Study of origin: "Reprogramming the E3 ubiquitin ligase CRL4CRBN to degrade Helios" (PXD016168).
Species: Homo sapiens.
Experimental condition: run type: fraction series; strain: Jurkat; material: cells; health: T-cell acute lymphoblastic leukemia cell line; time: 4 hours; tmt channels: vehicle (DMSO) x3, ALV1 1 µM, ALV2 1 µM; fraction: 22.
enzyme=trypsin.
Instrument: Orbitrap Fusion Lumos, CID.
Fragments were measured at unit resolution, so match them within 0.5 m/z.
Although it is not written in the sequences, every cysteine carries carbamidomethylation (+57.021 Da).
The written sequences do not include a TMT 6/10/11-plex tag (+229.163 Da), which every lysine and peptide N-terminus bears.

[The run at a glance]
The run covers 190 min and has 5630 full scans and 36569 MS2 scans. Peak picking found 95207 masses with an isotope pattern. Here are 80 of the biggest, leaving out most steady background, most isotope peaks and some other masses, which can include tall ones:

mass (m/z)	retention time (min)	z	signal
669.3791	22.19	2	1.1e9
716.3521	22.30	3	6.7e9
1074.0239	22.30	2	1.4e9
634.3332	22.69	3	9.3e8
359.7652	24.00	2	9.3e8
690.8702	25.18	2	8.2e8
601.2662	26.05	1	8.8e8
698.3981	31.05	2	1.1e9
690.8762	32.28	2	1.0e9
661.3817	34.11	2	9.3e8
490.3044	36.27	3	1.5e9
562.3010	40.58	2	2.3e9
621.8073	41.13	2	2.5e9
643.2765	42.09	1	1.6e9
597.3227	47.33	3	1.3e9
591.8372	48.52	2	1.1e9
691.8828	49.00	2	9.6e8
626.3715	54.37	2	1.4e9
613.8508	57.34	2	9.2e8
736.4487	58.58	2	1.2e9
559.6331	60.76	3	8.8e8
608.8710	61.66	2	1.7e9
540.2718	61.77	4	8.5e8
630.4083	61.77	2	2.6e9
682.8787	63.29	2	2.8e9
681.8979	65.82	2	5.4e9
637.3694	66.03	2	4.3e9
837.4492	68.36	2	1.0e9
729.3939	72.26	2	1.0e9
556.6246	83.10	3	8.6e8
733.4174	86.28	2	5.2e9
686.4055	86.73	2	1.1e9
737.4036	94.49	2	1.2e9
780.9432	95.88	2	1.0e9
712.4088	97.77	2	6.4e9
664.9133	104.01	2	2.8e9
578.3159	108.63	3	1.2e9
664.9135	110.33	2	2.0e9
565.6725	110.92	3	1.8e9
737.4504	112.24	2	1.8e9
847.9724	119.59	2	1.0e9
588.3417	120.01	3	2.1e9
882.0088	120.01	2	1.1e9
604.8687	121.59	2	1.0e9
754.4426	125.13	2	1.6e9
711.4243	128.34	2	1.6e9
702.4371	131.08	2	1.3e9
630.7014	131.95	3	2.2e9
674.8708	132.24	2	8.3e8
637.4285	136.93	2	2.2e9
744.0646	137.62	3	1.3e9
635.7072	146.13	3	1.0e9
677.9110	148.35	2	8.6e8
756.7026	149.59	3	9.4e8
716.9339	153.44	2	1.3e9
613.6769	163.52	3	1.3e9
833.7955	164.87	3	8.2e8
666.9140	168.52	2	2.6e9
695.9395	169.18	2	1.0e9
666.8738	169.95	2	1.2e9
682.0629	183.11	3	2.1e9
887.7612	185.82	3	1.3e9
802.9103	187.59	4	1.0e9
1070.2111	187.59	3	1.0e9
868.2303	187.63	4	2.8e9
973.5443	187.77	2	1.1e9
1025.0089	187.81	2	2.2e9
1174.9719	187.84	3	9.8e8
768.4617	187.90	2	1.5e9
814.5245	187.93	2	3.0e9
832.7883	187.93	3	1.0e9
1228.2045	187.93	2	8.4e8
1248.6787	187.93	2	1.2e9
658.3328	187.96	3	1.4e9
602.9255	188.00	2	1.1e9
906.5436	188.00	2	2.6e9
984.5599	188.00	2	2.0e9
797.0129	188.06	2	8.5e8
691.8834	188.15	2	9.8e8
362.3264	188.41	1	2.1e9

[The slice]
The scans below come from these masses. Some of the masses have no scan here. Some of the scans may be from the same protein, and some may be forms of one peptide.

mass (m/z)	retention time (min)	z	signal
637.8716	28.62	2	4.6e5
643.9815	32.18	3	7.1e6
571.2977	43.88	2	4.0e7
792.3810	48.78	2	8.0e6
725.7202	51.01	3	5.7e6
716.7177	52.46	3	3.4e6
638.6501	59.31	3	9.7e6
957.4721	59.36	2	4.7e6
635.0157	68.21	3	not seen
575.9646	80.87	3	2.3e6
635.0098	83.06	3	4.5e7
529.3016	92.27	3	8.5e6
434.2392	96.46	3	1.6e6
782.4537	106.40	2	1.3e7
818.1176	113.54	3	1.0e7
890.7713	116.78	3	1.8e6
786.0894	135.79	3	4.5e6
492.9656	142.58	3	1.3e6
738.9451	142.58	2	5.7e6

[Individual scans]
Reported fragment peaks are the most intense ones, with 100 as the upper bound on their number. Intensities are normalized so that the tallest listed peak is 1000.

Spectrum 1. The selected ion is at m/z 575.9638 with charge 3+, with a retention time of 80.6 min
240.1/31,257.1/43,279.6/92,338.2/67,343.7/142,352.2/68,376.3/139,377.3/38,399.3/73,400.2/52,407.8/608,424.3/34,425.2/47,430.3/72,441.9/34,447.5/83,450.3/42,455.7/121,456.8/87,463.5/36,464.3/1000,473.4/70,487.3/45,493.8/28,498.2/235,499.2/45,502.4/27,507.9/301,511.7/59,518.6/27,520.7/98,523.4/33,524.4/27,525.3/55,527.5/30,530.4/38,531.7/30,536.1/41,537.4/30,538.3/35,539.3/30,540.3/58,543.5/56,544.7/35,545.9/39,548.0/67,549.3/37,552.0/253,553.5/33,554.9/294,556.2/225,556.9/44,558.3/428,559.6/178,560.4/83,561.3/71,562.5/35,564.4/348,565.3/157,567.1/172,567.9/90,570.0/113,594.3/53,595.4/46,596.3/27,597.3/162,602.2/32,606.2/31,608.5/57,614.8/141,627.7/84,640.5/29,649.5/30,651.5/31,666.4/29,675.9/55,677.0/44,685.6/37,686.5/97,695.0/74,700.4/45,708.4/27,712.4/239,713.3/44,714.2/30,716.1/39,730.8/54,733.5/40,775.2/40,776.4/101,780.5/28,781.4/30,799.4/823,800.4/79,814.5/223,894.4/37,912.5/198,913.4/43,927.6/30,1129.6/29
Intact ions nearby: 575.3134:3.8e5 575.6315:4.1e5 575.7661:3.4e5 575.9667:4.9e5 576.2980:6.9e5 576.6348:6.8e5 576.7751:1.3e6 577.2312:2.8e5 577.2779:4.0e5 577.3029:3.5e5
Assignment: SLQQQLSDVCYR
Match probability: 0.99
Source protein: SEC14 domain and spectrin repeat-containing protein 1 (SESTD1, Q86VW0)
Explained peaks: 338.2 -> y2, 498.2 -> y3, 597.3 -> y4, 712.4 -> y5, 799.4 -> y6, 912.5 -> y7, 520.7 -> y8^2, 430.3 -> b2, 558.3 -> b3, 686.5 -> b4, 814.5 -> b5, 407.8 -> b5^2, 927.6 -> b6, 464.3 -> b6^2, 507.9 -> b7^2, 1129.6 -> b8, 614.8 -> b9^2, 776.4 -> b11^2, 530.4 -> a3, 570.0 -> precursor-18^3, 499.2 -> y3 iso1, 713.3 -> y5 iso1, 800.4 -> y6 iso1, 913.4 -> y7 iso1

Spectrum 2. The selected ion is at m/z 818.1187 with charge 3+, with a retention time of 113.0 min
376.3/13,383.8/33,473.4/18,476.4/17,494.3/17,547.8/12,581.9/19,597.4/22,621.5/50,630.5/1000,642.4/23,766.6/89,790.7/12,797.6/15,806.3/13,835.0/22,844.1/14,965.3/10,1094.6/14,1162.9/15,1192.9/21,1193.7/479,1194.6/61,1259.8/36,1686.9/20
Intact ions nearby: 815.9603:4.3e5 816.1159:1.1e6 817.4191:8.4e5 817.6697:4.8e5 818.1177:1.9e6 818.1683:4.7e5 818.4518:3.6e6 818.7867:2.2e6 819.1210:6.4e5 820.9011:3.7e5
Assignment: EGPEPPEEVPPPTTPPVPK
Match probability: 0.90
Source protein: Protein PRRC2A (PRRC2A, P48634)
Explained peaks: 376.3 -> y1, 473.4 -> y2, 766.6 -> y5, 383.8 -> y5^2, 1162.9 -> y9, 1259.8 -> y10, 630.5 -> y10^2, 642.4 -> b4, 1094.6 -> b8, 1193.7 -> b9, 597.4 -> b9^2, 1686.9 -> b14, 621.5 -> y10-18^2, 835.0 -> b14-18^2, 1194.6 -> b9 iso1

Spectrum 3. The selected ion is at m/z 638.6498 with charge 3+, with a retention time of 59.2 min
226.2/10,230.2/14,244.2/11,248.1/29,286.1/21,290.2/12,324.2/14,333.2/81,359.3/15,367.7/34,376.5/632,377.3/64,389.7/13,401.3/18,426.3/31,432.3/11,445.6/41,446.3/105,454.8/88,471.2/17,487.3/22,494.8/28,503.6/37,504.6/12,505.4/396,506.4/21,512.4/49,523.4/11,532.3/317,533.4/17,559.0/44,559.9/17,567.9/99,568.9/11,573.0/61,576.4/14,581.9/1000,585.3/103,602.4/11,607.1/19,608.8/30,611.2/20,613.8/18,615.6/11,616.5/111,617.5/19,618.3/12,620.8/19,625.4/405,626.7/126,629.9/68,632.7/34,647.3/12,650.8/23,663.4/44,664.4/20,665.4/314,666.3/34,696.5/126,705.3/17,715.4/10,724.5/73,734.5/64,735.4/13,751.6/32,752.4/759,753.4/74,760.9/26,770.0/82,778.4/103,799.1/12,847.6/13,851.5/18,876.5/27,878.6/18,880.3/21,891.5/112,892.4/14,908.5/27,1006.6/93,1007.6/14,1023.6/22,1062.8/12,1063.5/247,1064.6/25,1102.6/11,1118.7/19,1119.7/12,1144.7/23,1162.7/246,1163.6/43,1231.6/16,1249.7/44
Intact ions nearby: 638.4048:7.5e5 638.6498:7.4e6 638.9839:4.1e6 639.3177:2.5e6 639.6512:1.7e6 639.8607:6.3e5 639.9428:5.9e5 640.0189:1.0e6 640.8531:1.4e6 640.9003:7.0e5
Assignment: SQSMDIDGVSCEK
Match probability: 0.99
Source protein: Ubiquitin conjugation factor E4 B (UBE4B, O95155)
Explained peaks: 376.5 -> y1, 505.4 -> y2, 665.4 -> y3, 333.2 -> y3^2, 752.4 -> y4, 426.3 -> y5^2, 908.5 -> y6, 454.8 -> y6^2, 1023.6 -> y7, 512.4 -> y7^2, 626.7 -> y9^2, 663.4 -> b4, 778.4 -> b5, 891.5 -> b6, 1006.6 -> b7, 1063.5 -> b8, 1162.7 -> b9, 581.9 -> b9^2, 1249.7 -> b10, 625.4 -> b10^2, 770.0 -> b12^2, 487.3 -> y2-18, 734.5 -> y4-18, 494.8 -> b7-18^2, 1144.7 -> b9-18, 573.0 -> b9-18^2, 616.5 -> b10-18^2, 696.5 -> b11-18^2, 760.9 -> b12-18^2, 532.3 -> b3 or b8^2, 506.4 -> y2 iso1, 664.4 -> b4 iso1, 666.3 -> y3 iso1, 735.4 -> y4-18 iso1, 753.4 -> y4 iso1, 892.4 -> b6 iso1, 1007.6 -> b7 iso1, 1064.6 -> b8 iso1, 1163.6 -> b9 iso1

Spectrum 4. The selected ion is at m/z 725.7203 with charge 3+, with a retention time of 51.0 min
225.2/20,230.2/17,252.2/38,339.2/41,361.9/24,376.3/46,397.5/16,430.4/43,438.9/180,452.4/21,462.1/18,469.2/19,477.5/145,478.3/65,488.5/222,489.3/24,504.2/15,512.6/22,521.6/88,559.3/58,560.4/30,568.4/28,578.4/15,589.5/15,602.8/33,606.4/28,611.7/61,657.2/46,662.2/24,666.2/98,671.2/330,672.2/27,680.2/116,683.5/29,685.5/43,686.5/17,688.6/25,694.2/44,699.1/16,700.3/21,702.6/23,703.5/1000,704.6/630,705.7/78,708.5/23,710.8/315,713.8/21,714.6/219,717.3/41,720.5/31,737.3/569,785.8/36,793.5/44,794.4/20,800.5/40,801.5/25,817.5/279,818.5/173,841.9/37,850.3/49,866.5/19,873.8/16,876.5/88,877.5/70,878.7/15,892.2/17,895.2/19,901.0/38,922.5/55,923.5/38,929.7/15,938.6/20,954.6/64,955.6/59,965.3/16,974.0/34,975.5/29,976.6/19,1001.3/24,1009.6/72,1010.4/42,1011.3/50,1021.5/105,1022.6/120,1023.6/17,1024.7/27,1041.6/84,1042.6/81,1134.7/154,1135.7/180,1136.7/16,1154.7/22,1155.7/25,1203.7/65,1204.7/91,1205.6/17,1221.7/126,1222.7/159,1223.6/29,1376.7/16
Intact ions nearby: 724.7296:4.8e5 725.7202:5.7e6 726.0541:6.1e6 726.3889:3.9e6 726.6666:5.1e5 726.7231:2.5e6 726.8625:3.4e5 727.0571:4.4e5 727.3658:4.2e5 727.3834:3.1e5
Assignment: ASGNYAT[+27.9949]VISHNPETK
Match probability: 0.85
Also possible: another sequence or form [0.15]
Source protein: Large ribosomal subunit protein uL2 (RPL8, P62917)
Explained peaks: 376.3 -> y1, 477.5 -> y2, 606.4 -> y3, 703.5 -> y4, 817.5 -> y5, 954.6 -> y6, 1041.6 -> y7, 521.6 -> y7^2, 1154.7 -> y8, 559.3 -> b4, 793.5 -> b6, 922.5 -> b7, 1021.5 -> b8, 1134.7 -> b9, 1221.7 -> b10, 680.2 -> b11^2, 737.3 -> b12^2, 685.5 -> y4-18, 1203.7 -> b10-18, 1204.7 -> b10-17, 686.5 -> y4-18 iso1, 794.4 -> b6 iso1, 818.5 -> y5 iso1, 923.5 -> b7 iso1, 1205.6 -> b10-17 iso1

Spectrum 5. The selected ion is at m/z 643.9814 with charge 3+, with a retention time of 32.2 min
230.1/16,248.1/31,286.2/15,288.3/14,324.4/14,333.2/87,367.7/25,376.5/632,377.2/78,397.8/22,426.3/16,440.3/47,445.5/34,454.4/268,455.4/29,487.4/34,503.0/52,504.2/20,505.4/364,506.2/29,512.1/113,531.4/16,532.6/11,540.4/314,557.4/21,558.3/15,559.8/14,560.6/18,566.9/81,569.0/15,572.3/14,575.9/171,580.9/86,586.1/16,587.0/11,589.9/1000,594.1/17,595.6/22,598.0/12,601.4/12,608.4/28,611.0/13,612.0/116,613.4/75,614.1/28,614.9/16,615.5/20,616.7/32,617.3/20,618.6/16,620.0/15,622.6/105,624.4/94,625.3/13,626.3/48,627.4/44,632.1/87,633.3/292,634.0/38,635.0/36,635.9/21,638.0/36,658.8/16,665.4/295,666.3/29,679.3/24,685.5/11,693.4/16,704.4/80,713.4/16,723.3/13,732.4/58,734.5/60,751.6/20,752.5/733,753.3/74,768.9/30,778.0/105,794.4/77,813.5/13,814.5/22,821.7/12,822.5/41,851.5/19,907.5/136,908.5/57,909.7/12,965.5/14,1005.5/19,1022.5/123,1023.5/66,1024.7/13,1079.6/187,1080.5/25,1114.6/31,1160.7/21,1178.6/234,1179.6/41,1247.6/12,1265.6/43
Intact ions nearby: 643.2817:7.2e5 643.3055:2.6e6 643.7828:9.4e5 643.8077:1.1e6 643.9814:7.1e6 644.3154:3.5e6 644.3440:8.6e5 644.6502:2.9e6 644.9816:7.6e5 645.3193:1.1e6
Compared with scan 3, the neutral mass is about 15.99 Da heavier. Recurring here: that scan's y1, y2, y3, y3^2, y4 and y9^2. Moved by the same mass: that scan's b4 to 679.3, b5 to 794.4, b6 to 907.5, b7 to 1022.5, b8 to 1079.6.
Assignment: SQSM[+15.9949]DIDGVSCEK
Match probability: 0.99
Source protein: Ubiquitin conjugation factor E4 B (UBE4B, O95155)
Explained peaks: 376.5 -> y1, 505.4 -> y2, 665.4 -> y3, 333.2 -> y3^2, 752.5 -> y4, 626.3 -> y9^2, 679.3 -> b4, 794.4 -> b5, 907.5 -> b6, 454.4 -> b6^2, 1022.5 -> b7, 1079.6 -> b8, 540.4 -> b8^2, 1178.6 -> b9, 589.9 -> b9^2, 1265.6 -> b10, 633.3 -> b10^2, 778.0 -> b12^2, 487.4 -> y2-18, 1160.7 -> b9-18, 580.9 -> b9-18^2, 624.4 -> b10-18^2, 704.4 -> b11-18^2, 768.9 -> b12-18^2, 512.1 -> b7^2 or y7^2, 506.2 -> y2 iso1, 666.3 -> y3 iso1, 753.3 -> y4 iso1, 1080.5 -> b8 iso1, 1179.6 -> b9 iso1

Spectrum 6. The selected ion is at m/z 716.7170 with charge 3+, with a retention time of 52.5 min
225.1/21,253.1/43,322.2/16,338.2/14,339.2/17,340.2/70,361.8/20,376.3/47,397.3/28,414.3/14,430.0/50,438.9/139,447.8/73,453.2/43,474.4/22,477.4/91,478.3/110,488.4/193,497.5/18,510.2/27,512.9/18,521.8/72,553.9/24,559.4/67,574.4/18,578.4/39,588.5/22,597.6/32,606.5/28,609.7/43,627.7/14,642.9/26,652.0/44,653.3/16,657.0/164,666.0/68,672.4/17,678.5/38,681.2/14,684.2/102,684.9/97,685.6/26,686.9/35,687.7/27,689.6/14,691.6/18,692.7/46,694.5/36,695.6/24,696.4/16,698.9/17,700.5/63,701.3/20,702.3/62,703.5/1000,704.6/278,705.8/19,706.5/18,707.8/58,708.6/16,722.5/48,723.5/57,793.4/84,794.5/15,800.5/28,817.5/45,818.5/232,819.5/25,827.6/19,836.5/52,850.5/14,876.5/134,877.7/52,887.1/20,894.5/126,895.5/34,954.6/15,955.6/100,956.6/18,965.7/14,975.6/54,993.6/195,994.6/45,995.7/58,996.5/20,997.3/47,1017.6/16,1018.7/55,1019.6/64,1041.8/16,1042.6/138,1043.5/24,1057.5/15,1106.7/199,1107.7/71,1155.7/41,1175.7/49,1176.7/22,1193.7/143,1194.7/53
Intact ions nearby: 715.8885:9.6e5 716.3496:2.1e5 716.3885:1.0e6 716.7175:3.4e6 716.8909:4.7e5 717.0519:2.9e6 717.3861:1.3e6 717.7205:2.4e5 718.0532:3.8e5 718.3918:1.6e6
Compared with scan 4, the neutral mass is about 27.01 Da lighter. Shared peaks include scan 4's b4, b6, y1, y2, y3, y4 and y7^2. Moved by the same mass, divided by the ion's charge: scan 4's b12^2 to 723.5.
Assignment: ASGNYATVISHN[+0.9840]PETK
Match probability: 0.98
Source protein: Large ribosomal subunit protein uL2 (RPL8, P62917)
Explained peaks: 376.3 -> y1, 477.4 -> y2, 606.5 -> y3, 703.5 -> y4, 818.5 -> y5, 955.6 -> y6, 478.3 -> y6^2, 1042.6 -> y7, 521.8 -> y7^2, 1155.7 -> y8, 578.4 -> y8^2, 678.5 -> y10^2, 559.4 -> b4, 722.5 -> b5, 793.4 -> b6, 894.5 -> b7, 993.6 -> b8, 1106.7 -> b9, 553.9 -> b9^2, 1193.7 -> b10, 666.0 -> b11^2, 723.5 -> b12^2, 836.5 -> b14^2, 800.5 -> y5-18, 876.5 -> b7-18, 488.4 -> b8-18^2, 1175.7 -> b10-18, 657.0 -> b11-18^2, 704.6 -> y4 iso1, 794.5 -> b6 iso1, 819.5 -> y5 iso1, 877.7 -> b7-18 iso1, 895.5 -> b7 iso1, 956.6 -> y6 iso1, 994.6 -> b8 iso1, 1043.5 -> y7 iso1, 1107.7 -> b9 iso1, 1194.7 -> b10 iso1

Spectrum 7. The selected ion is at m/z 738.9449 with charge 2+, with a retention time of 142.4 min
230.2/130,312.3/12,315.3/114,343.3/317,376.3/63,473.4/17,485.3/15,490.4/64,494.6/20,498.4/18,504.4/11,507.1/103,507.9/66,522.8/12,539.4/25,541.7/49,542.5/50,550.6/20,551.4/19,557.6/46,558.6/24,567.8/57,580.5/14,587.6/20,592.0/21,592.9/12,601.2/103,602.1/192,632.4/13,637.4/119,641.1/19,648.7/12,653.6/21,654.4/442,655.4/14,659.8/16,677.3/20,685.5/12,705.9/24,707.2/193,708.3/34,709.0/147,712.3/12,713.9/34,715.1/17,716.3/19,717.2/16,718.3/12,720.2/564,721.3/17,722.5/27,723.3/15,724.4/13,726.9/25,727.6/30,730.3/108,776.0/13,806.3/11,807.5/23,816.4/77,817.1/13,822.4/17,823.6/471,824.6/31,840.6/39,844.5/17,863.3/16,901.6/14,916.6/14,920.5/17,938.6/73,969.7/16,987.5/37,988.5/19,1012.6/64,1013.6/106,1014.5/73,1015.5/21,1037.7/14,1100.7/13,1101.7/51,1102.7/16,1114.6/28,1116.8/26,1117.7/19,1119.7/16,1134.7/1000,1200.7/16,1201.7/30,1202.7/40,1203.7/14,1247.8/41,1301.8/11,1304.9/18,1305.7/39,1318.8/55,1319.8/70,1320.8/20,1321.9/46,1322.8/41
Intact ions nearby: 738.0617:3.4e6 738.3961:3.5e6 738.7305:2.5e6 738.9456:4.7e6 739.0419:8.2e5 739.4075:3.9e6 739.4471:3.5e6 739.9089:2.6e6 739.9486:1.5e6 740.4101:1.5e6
Assignment: LPVDSVFNK
Match probability: 0.99
Source protein: RNA-binding protein 25 (RBM25, P49756)
Explained peaks: 376.3 -> y1, 490.4 -> y2, 637.4 -> y3, 823.6 -> y5, 938.6 -> y6, 1134.7 -> y8, 343.3 -> b1, 539.4 -> b3, 654.4 -> b4, 840.6 -> b6, 987.5 -> b7, 1101.7 -> b8, 1116.8 -> y8-18, 315.3 -> a1, 730.3 -> precursor-18^2, 655.4 -> b4 iso1, 824.6 -> y5 iso1, 988.5 -> b7 iso1, 1102.7 -> b8 iso1

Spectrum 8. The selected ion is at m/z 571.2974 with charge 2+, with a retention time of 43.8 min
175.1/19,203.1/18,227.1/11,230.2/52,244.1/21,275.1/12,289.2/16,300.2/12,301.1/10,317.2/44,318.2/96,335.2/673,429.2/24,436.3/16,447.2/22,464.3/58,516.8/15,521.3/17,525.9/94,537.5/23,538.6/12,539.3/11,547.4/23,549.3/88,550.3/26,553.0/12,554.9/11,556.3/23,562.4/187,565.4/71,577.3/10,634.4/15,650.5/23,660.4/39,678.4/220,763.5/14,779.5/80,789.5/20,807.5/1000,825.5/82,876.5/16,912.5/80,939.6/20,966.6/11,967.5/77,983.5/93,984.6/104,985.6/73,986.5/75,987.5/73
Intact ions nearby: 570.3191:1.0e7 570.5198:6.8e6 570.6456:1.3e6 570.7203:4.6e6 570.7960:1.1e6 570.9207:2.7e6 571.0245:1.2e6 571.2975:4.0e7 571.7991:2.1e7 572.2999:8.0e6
Assignment: SFTIECR
Match probability: 0.99
Source protein: Intercellular adhesion molecule 2 (ICAM2, P13598)
Explained peaks: 175.1 -> y1, 335.2 -> y2, 825.5 -> y6, 317.2 -> b1, 565.4 -> b3, 807.5 -> b5, 967.5 -> b6, 318.2 -> y2-17, 447.2 -> y3-17, 547.4 -> b3-18, 789.5 -> b5-18, 650.5 -> a4, 779.5 -> a5, 678.4 -> b4 or y5, 562.4 -> precursor-18^2

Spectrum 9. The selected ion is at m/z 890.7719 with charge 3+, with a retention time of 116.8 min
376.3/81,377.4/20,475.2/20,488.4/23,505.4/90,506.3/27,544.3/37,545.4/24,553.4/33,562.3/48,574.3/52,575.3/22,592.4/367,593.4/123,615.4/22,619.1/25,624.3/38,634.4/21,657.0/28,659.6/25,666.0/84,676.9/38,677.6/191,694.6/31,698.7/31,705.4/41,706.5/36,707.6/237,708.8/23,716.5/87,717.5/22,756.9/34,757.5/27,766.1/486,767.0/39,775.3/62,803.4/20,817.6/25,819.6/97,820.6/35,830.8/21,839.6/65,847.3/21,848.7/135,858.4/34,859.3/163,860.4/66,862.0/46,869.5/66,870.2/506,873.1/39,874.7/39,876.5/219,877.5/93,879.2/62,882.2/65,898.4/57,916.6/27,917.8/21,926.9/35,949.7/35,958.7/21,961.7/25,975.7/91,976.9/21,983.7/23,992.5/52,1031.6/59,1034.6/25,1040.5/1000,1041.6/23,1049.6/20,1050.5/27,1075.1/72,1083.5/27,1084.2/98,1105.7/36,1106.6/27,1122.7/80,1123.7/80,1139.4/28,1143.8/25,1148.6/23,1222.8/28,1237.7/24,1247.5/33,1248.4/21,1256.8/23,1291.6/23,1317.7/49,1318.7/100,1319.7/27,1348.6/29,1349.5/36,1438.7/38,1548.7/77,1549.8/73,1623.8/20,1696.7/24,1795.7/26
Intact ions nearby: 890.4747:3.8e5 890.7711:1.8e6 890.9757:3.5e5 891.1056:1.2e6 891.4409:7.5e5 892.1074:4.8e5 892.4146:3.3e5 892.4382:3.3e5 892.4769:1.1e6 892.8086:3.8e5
Assignment: ENDEN[+0.9840]CGPTTTVFVGNISEK
Match probability: 0.65
Also possible: EN[+0.9840]DENCGPTTTVFVGNISEK [0.30]
Source protein: RNA-binding protein 25 (RBM25, P49756)
Explained peaks (best match): 376.3 -> y1, 505.4 -> y2, 592.4 -> y3, 705.4 -> y4, 819.6 -> y5, 876.5 -> y6, 975.7 -> y7, 1122.7 -> y8, 992.5 -> b6, 1247.5 -> b9, 1348.6 -> b10, 1548.7 -> b12, 848.7 -> b13^2, 1083.5 -> b18^2, 666.0 -> b10-18^2, 716.5 -> b11-18^2, 766.1 -> b12-18^2, 377.4 -> y1 iso1, 506.3 -> y2 iso1, 593.4 -> y3 iso1, 820.6 -> y5 iso1, 877.5 -> y6 iso1, 976.9 -> y7 iso1, 1248.4 -> b9 iso1, 1549.8 -> b12 iso1

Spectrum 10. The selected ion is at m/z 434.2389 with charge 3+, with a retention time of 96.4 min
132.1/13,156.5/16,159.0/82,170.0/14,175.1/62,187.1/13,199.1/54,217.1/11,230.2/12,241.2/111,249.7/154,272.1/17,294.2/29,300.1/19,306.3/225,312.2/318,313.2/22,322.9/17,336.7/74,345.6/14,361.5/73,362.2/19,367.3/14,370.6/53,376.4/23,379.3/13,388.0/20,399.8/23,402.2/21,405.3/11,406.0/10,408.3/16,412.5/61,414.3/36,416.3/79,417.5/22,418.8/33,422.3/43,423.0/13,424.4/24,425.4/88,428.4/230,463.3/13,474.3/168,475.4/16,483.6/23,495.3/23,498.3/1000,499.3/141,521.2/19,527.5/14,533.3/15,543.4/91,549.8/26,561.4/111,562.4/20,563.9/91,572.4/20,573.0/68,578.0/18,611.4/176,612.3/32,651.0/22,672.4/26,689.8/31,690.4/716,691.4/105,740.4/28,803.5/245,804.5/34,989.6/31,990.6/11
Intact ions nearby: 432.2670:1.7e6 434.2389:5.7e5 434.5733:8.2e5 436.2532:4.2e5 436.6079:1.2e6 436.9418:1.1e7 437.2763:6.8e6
Assignment: MLSEIWHR
Match probability: 0.99
Source protein: GTPase IMAP family member 7 (GIMAP7, Q8NHV1)
Explained peaks: 175.1 -> y1, 312.2 -> y2, 498.3 -> y3, 249.7 -> y3^2, 611.4 -> y4, 306.3 -> y4^2, 740.4 -> y5, 414.3 -> y6^2, 474.3 -> b2, 561.4 -> b3, 690.4 -> b4, 803.5 -> b5, 402.2 -> b5^2, 989.6 -> b6, 495.3 -> b6^2, 563.9 -> b7^2, 294.2 -> y2-18, 543.4 -> b3-18, 672.4 -> b4-18, 336.7 -> b4-18^2, 428.4 -> precursor-18^3, 159.0 -> immonium W, 475.4 -> b2 iso1, 499.3 -> y3 iso1, 562.4 -> b3 iso1, 612.3 -> y4 iso1, 691.4 -> b4 iso1, 804.5 -> b5 iso1, 990.6 -> b6 iso1

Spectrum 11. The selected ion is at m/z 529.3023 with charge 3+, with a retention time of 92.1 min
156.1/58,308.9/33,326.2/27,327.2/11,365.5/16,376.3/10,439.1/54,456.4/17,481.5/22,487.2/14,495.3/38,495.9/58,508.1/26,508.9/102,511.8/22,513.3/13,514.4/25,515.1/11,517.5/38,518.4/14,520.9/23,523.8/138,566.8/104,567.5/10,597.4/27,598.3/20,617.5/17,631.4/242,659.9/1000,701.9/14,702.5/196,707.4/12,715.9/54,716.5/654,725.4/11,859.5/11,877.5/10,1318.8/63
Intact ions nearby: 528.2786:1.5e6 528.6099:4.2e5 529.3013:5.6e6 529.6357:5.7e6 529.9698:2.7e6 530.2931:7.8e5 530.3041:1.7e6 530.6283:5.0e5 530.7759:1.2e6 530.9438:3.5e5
Assignment: RTELFIAAEGIH
Match probability: 0.99
Source protein: Large ribosomal subunit protein uL2 (RPL8, P62917)
Explained peaks: 156.1 -> y1, 326.2 -> y3, 597.4 -> y6, 308.9 -> b3^2, 439.1 -> b5^2, 495.3 -> b6^2, 566.8 -> b8^2, 631.4 -> b9^2, 715.9 -> b11^2, 523.8 -> precursor-18^3

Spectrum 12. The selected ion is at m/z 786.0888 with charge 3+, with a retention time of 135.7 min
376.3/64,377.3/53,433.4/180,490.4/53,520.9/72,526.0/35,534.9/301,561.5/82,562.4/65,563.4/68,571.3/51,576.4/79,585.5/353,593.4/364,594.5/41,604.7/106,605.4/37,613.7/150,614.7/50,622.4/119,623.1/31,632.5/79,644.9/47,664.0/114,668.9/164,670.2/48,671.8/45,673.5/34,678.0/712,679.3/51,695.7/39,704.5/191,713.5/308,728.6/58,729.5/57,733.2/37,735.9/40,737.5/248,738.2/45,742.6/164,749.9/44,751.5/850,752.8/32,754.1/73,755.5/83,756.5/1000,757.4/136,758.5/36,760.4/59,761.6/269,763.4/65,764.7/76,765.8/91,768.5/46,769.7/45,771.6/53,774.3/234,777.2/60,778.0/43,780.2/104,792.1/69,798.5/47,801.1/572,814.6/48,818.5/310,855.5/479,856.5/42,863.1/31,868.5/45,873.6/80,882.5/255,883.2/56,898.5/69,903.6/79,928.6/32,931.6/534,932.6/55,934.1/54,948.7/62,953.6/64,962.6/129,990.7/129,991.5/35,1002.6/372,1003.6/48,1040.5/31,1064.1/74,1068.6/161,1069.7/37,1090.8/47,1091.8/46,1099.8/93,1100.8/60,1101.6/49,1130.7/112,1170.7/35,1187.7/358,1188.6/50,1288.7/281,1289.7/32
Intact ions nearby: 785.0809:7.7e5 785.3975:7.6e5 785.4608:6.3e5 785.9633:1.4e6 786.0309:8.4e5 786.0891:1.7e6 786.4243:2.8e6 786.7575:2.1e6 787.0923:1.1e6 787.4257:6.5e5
Assignment: FIAAEGIHTGQFVYCGK
Match probability: 0.99
Source protein: Large ribosomal subunit protein uL2 (RPL8, P62917)
Explained peaks: 376.3 -> y1, 433.4 -> y2, 593.4 -> y3, 756.5 -> y4, 855.5 -> y5, 1002.6 -> y6, 1130.7 -> y7, 1187.7 -> y8, 1288.7 -> y9, 644.9 -> y9^2, 713.5 -> y10^2, 798.5 -> y12^2, 863.1 -> y13^2, 898.5 -> y14^2, 934.1 -> y15^2, 990.7 -> y16^2, 490.4 -> b2, 561.5 -> b3, 632.5 -> b4, 818.5 -> b6, 931.6 -> b7, 1068.6 -> b8, 534.9 -> b8^2, 585.5 -> b9^2, 613.7 -> b10^2, 678.0 -> b11^2, 751.5 -> b12^2, 801.1 -> b13^2, 882.5 -> b14^2, 962.6 -> b15^2, 704.5 -> y10-18^2, 668.9 -> b11-18^2, 742.6 -> b12-18^2, 761.6 -> b5 or y11-17^2, 780.2 -> precursor-18^3, 757.4 -> y4 iso1, 856.5 -> y5 iso1, 932.6 -> b7 iso1, 1003.6 -> y6 iso1, 1069.7 -> b8 iso1, 1188.6 -> y8 iso1, 1289.7 -> y9 iso1

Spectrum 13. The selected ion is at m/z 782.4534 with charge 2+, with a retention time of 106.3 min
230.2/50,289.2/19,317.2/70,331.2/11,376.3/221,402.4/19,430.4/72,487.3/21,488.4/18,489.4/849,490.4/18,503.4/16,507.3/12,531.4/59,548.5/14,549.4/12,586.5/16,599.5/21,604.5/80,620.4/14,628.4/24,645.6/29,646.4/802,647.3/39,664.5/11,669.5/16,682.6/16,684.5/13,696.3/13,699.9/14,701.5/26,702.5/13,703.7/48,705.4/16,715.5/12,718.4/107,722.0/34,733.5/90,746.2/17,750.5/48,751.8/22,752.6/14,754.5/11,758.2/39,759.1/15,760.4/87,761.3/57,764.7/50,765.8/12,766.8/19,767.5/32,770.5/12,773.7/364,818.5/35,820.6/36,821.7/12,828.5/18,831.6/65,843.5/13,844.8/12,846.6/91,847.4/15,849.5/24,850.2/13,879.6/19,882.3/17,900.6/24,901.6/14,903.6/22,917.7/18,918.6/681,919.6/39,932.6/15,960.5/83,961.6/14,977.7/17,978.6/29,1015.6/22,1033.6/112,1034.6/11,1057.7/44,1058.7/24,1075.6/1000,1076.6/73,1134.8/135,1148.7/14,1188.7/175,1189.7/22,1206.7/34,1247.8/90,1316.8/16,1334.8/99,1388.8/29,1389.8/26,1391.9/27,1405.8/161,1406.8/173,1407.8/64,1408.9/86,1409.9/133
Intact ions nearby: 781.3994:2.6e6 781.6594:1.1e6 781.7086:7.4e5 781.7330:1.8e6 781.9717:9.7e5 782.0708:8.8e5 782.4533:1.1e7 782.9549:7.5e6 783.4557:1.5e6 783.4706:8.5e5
Assignment: SLTDSLNDIK
Match probability: 0.99
Source protein: Protein lin-9 homolog (LIN9, Q5TKA1)
Explained peaks: 376.3 -> y1, 489.4 -> y2, 604.5 -> y3, 718.4 -> y4, 831.6 -> y5, 918.6 -> y6, 1033.6 -> y7, 1134.8 -> y8, 1247.8 -> y9, 317.2 -> b1, 430.4 -> b2, 531.4 -> b3, 646.4 -> b4, 733.5 -> b5, 846.6 -> b6, 960.5 -> b7, 1075.6 -> b8, 1188.7 -> b9, 701.5 -> y4-17, 900.6 -> y6-18, 1015.6 -> y7-18, 628.4 -> b4-18, 1057.7 -> b8-18, 818.5 -> a6, 773.7 -> precursor-18^2, 490.4 -> y2 iso1, 647.3 -> b4 iso1, 702.5 -> y4-17 iso1, 847.4 -> b6 iso1, 919.6 -> y6 iso1, 961.6 -> b7 iso1, 1034.6 -> y7 iso1, 1076.6 -> b8 iso1, 1189.7 -> b9 iso1

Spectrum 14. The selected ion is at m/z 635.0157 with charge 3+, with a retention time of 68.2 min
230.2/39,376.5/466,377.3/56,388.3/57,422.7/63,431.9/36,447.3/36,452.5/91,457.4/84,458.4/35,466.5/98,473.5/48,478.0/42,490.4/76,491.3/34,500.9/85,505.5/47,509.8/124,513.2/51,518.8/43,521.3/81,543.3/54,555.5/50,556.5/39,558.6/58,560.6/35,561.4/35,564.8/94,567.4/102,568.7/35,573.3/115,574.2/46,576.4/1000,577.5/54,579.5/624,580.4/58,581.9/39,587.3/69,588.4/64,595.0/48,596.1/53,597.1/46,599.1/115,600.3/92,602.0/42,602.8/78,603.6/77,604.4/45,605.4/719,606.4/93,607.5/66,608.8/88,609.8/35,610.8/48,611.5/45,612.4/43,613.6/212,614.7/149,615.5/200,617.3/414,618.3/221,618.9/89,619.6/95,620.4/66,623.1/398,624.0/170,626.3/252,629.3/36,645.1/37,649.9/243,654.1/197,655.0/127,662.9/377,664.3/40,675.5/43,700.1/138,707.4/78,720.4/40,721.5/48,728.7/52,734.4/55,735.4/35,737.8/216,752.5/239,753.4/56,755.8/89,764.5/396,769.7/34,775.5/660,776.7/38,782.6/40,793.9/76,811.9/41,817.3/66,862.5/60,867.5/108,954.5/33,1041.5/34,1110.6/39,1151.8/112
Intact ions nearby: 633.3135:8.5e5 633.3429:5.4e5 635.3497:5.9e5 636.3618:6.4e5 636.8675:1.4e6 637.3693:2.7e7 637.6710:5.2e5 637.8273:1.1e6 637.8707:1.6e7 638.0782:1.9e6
Assignment: HVIPVSSSDFNN[+0.9840]K
Match probability: 0.50
Also possible: HVIPVSSSDFN[+0.9840]NK [0.50]
Source protein: Protein TASOR (TASOR, Q9UK61)
Explained peaks (best match): 376.5 -> y1, 605.4 -> y3, 752.5 -> y4, 867.5 -> y5, 954.5 -> y6, 478.0 -> y6^2, 1041.5 -> y7, 521.3 -> y7^2, 564.8 -> y8^2, 662.9 -> y10^2, 466.5 -> b2, 579.5 -> b3, 775.5 -> b5, 862.5 -> b6, 1151.8 -> b9, 576.4 -> b9^2, 649.9 -> b10^2, 764.5 -> b12^2, 654.1 -> y10-18^2, 561.4 -> b3-18, 509.8 -> b8-18^2, 567.4 -> b9-18^2, 377.3 -> y1 iso1, 580.4 -> b3 iso1, 606.4 -> y3 iso1, 753.4 -> y4 iso1, 776.7 -> b5 iso1

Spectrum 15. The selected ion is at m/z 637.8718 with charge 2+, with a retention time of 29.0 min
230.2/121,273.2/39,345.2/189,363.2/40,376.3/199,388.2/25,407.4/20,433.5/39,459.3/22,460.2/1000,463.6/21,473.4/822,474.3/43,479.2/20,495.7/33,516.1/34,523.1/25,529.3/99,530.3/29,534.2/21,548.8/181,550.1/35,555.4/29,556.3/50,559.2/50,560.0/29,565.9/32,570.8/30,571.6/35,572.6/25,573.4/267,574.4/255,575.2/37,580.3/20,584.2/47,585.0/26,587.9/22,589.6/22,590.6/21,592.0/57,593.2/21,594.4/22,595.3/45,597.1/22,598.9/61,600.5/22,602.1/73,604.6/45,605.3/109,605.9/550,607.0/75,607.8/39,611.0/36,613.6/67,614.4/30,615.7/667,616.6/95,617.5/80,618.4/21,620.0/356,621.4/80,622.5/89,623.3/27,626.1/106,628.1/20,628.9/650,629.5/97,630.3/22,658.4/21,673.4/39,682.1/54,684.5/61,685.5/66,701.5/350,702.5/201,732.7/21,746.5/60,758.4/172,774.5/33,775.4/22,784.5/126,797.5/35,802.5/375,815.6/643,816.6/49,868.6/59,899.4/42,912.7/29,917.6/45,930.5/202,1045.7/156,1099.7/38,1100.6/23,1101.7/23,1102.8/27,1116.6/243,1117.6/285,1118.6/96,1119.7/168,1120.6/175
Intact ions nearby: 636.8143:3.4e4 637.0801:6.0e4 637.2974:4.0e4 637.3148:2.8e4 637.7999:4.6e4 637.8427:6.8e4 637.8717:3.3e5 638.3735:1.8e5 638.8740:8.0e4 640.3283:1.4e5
Assignment: DDIQTPK
Match probability: 0.99
Source protein: Protein TASOR (TASOR, Q9UK61)
Explained peaks: 376.3 -> y1, 473.4 -> y2, 574.4 -> y3, 702.5 -> y4, 815.6 -> y5, 930.5 -> y6, 345.2 -> b1, 460.2 -> b2, 573.4 -> b3, 701.5 -> b4, 802.5 -> b5, 685.5 -> y4-17, 912.7 -> y6-18, 555.4 -> b3-18, 784.5 -> b5-18, 673.4 -> a4, 774.5 -> a5, 628.9 -> precursor-18^2, 474.3 -> y2 iso1, 575.2 -> y3 iso1, 816.6 -> y5 iso1

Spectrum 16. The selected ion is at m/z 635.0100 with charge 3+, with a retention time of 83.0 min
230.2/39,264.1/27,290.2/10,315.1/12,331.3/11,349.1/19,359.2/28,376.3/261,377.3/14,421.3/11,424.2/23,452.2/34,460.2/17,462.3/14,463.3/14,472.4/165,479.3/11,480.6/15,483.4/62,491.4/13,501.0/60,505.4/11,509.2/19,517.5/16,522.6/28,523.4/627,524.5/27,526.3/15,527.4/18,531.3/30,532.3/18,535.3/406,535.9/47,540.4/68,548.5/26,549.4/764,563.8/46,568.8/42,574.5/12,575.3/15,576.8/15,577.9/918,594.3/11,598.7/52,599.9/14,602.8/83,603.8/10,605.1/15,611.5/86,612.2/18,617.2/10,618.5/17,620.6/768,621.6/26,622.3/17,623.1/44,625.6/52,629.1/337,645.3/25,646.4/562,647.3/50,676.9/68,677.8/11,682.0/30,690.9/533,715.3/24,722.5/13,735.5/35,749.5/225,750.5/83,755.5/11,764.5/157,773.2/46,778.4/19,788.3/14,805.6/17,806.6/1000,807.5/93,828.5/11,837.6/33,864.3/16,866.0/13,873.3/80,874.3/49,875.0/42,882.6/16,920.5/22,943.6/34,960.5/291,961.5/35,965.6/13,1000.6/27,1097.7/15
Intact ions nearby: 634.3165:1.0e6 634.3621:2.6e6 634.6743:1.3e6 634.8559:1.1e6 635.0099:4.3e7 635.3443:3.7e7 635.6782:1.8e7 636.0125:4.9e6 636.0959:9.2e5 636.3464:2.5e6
Assignment: ETADCPGHGLLFK
Match probability: 0.99
Source protein: tRNA-dihydrouridine(16/17) synthase [NAD(P)(+)]-like (DUS1L, Q6P1R4)
Explained peaks: 376.3 -> y1, 523.4 -> y2, 749.5 -> y4, 806.6 -> y5, 943.6 -> y6, 472.4 -> y6^2, 1000.6 -> y7, 501.0 -> y7^2, 531.3 -> b3, 646.4 -> b4, 960.5 -> b7, 577.9 -> b9^2, 690.9 -> b11^2, 764.5 -> b12^2, 568.8 -> b9-18^2, 549.4 -> y8^2 or b8^2, 629.1 -> precursor-18^3, 377.3 -> y1 iso1, 524.5 -> y2 iso1, 647.3 -> b4 iso1, 750.5 -> y4 iso1, 807.5 -> y5 iso1, 961.5 -> b7 iso1

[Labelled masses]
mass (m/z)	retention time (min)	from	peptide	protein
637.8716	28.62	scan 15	DDIQTPK	TASOR
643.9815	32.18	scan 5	SQSM[+15.9949]DIDGVSCEK	UBE4B
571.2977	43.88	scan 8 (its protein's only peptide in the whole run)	SFTIECR	ICAM2 (rests on one peptide)
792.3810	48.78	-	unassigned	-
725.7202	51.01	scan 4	ASGNYAT[+27.9949]VISHNPETK	RPL8
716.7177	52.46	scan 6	ASGNYATVISHN[+0.9840]PETK	RPL8
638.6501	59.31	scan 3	SQSMDIDGVSCEK	UBE4B
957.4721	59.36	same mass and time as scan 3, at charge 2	SQSMDIDGVSCEK	UBE4B
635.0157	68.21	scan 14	HVIPVSSSDFNN[+0.9840]K (site uncertain)	TASOR
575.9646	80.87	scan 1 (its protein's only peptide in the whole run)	SLQQQLSDVCYR	SESTD1 (rests on one peptide)
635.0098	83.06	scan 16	ETADCPGHGLLFK	DUS1L
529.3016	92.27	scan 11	RTELFIAAEGIH	RPL8
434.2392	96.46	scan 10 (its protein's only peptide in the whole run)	MLSEIWHR	GIMAP7 (rests on one peptide)
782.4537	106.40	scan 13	SLTDSLNDIK	LIN9
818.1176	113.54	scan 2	EGPEPPEEVPPPTTPPVPK	PRRC2A
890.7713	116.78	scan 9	ENDEN[+0.9840]CGPTTTVFVGNISEK (site uncertain)	RBM25
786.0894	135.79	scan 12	FIAAEGIHTGQFVYCGK	RPL8
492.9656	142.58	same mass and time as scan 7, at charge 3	LPVDSVFNK	RBM25
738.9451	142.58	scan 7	LPVDSVFNK	RBM25

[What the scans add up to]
- Scans 4, 6, 11 and 12: 3 peptides of Large ribosomal subunit protein uL2 (RPL8, P62917). These scans cover residues 72-92 and 129-144 of its 257 residues.
- Scans 7 and 9: 2 peptides of RNA-binding protein 25 (RBM25, P49756). These scans cover residues 78-97 and 689-697 of its 843 residues.
- Scans 14 and 15: 2 peptides of Protein TASOR (TASOR, Q9UK61). These scans cover residues 329-335 and 1119-1131 of its 1670 residues.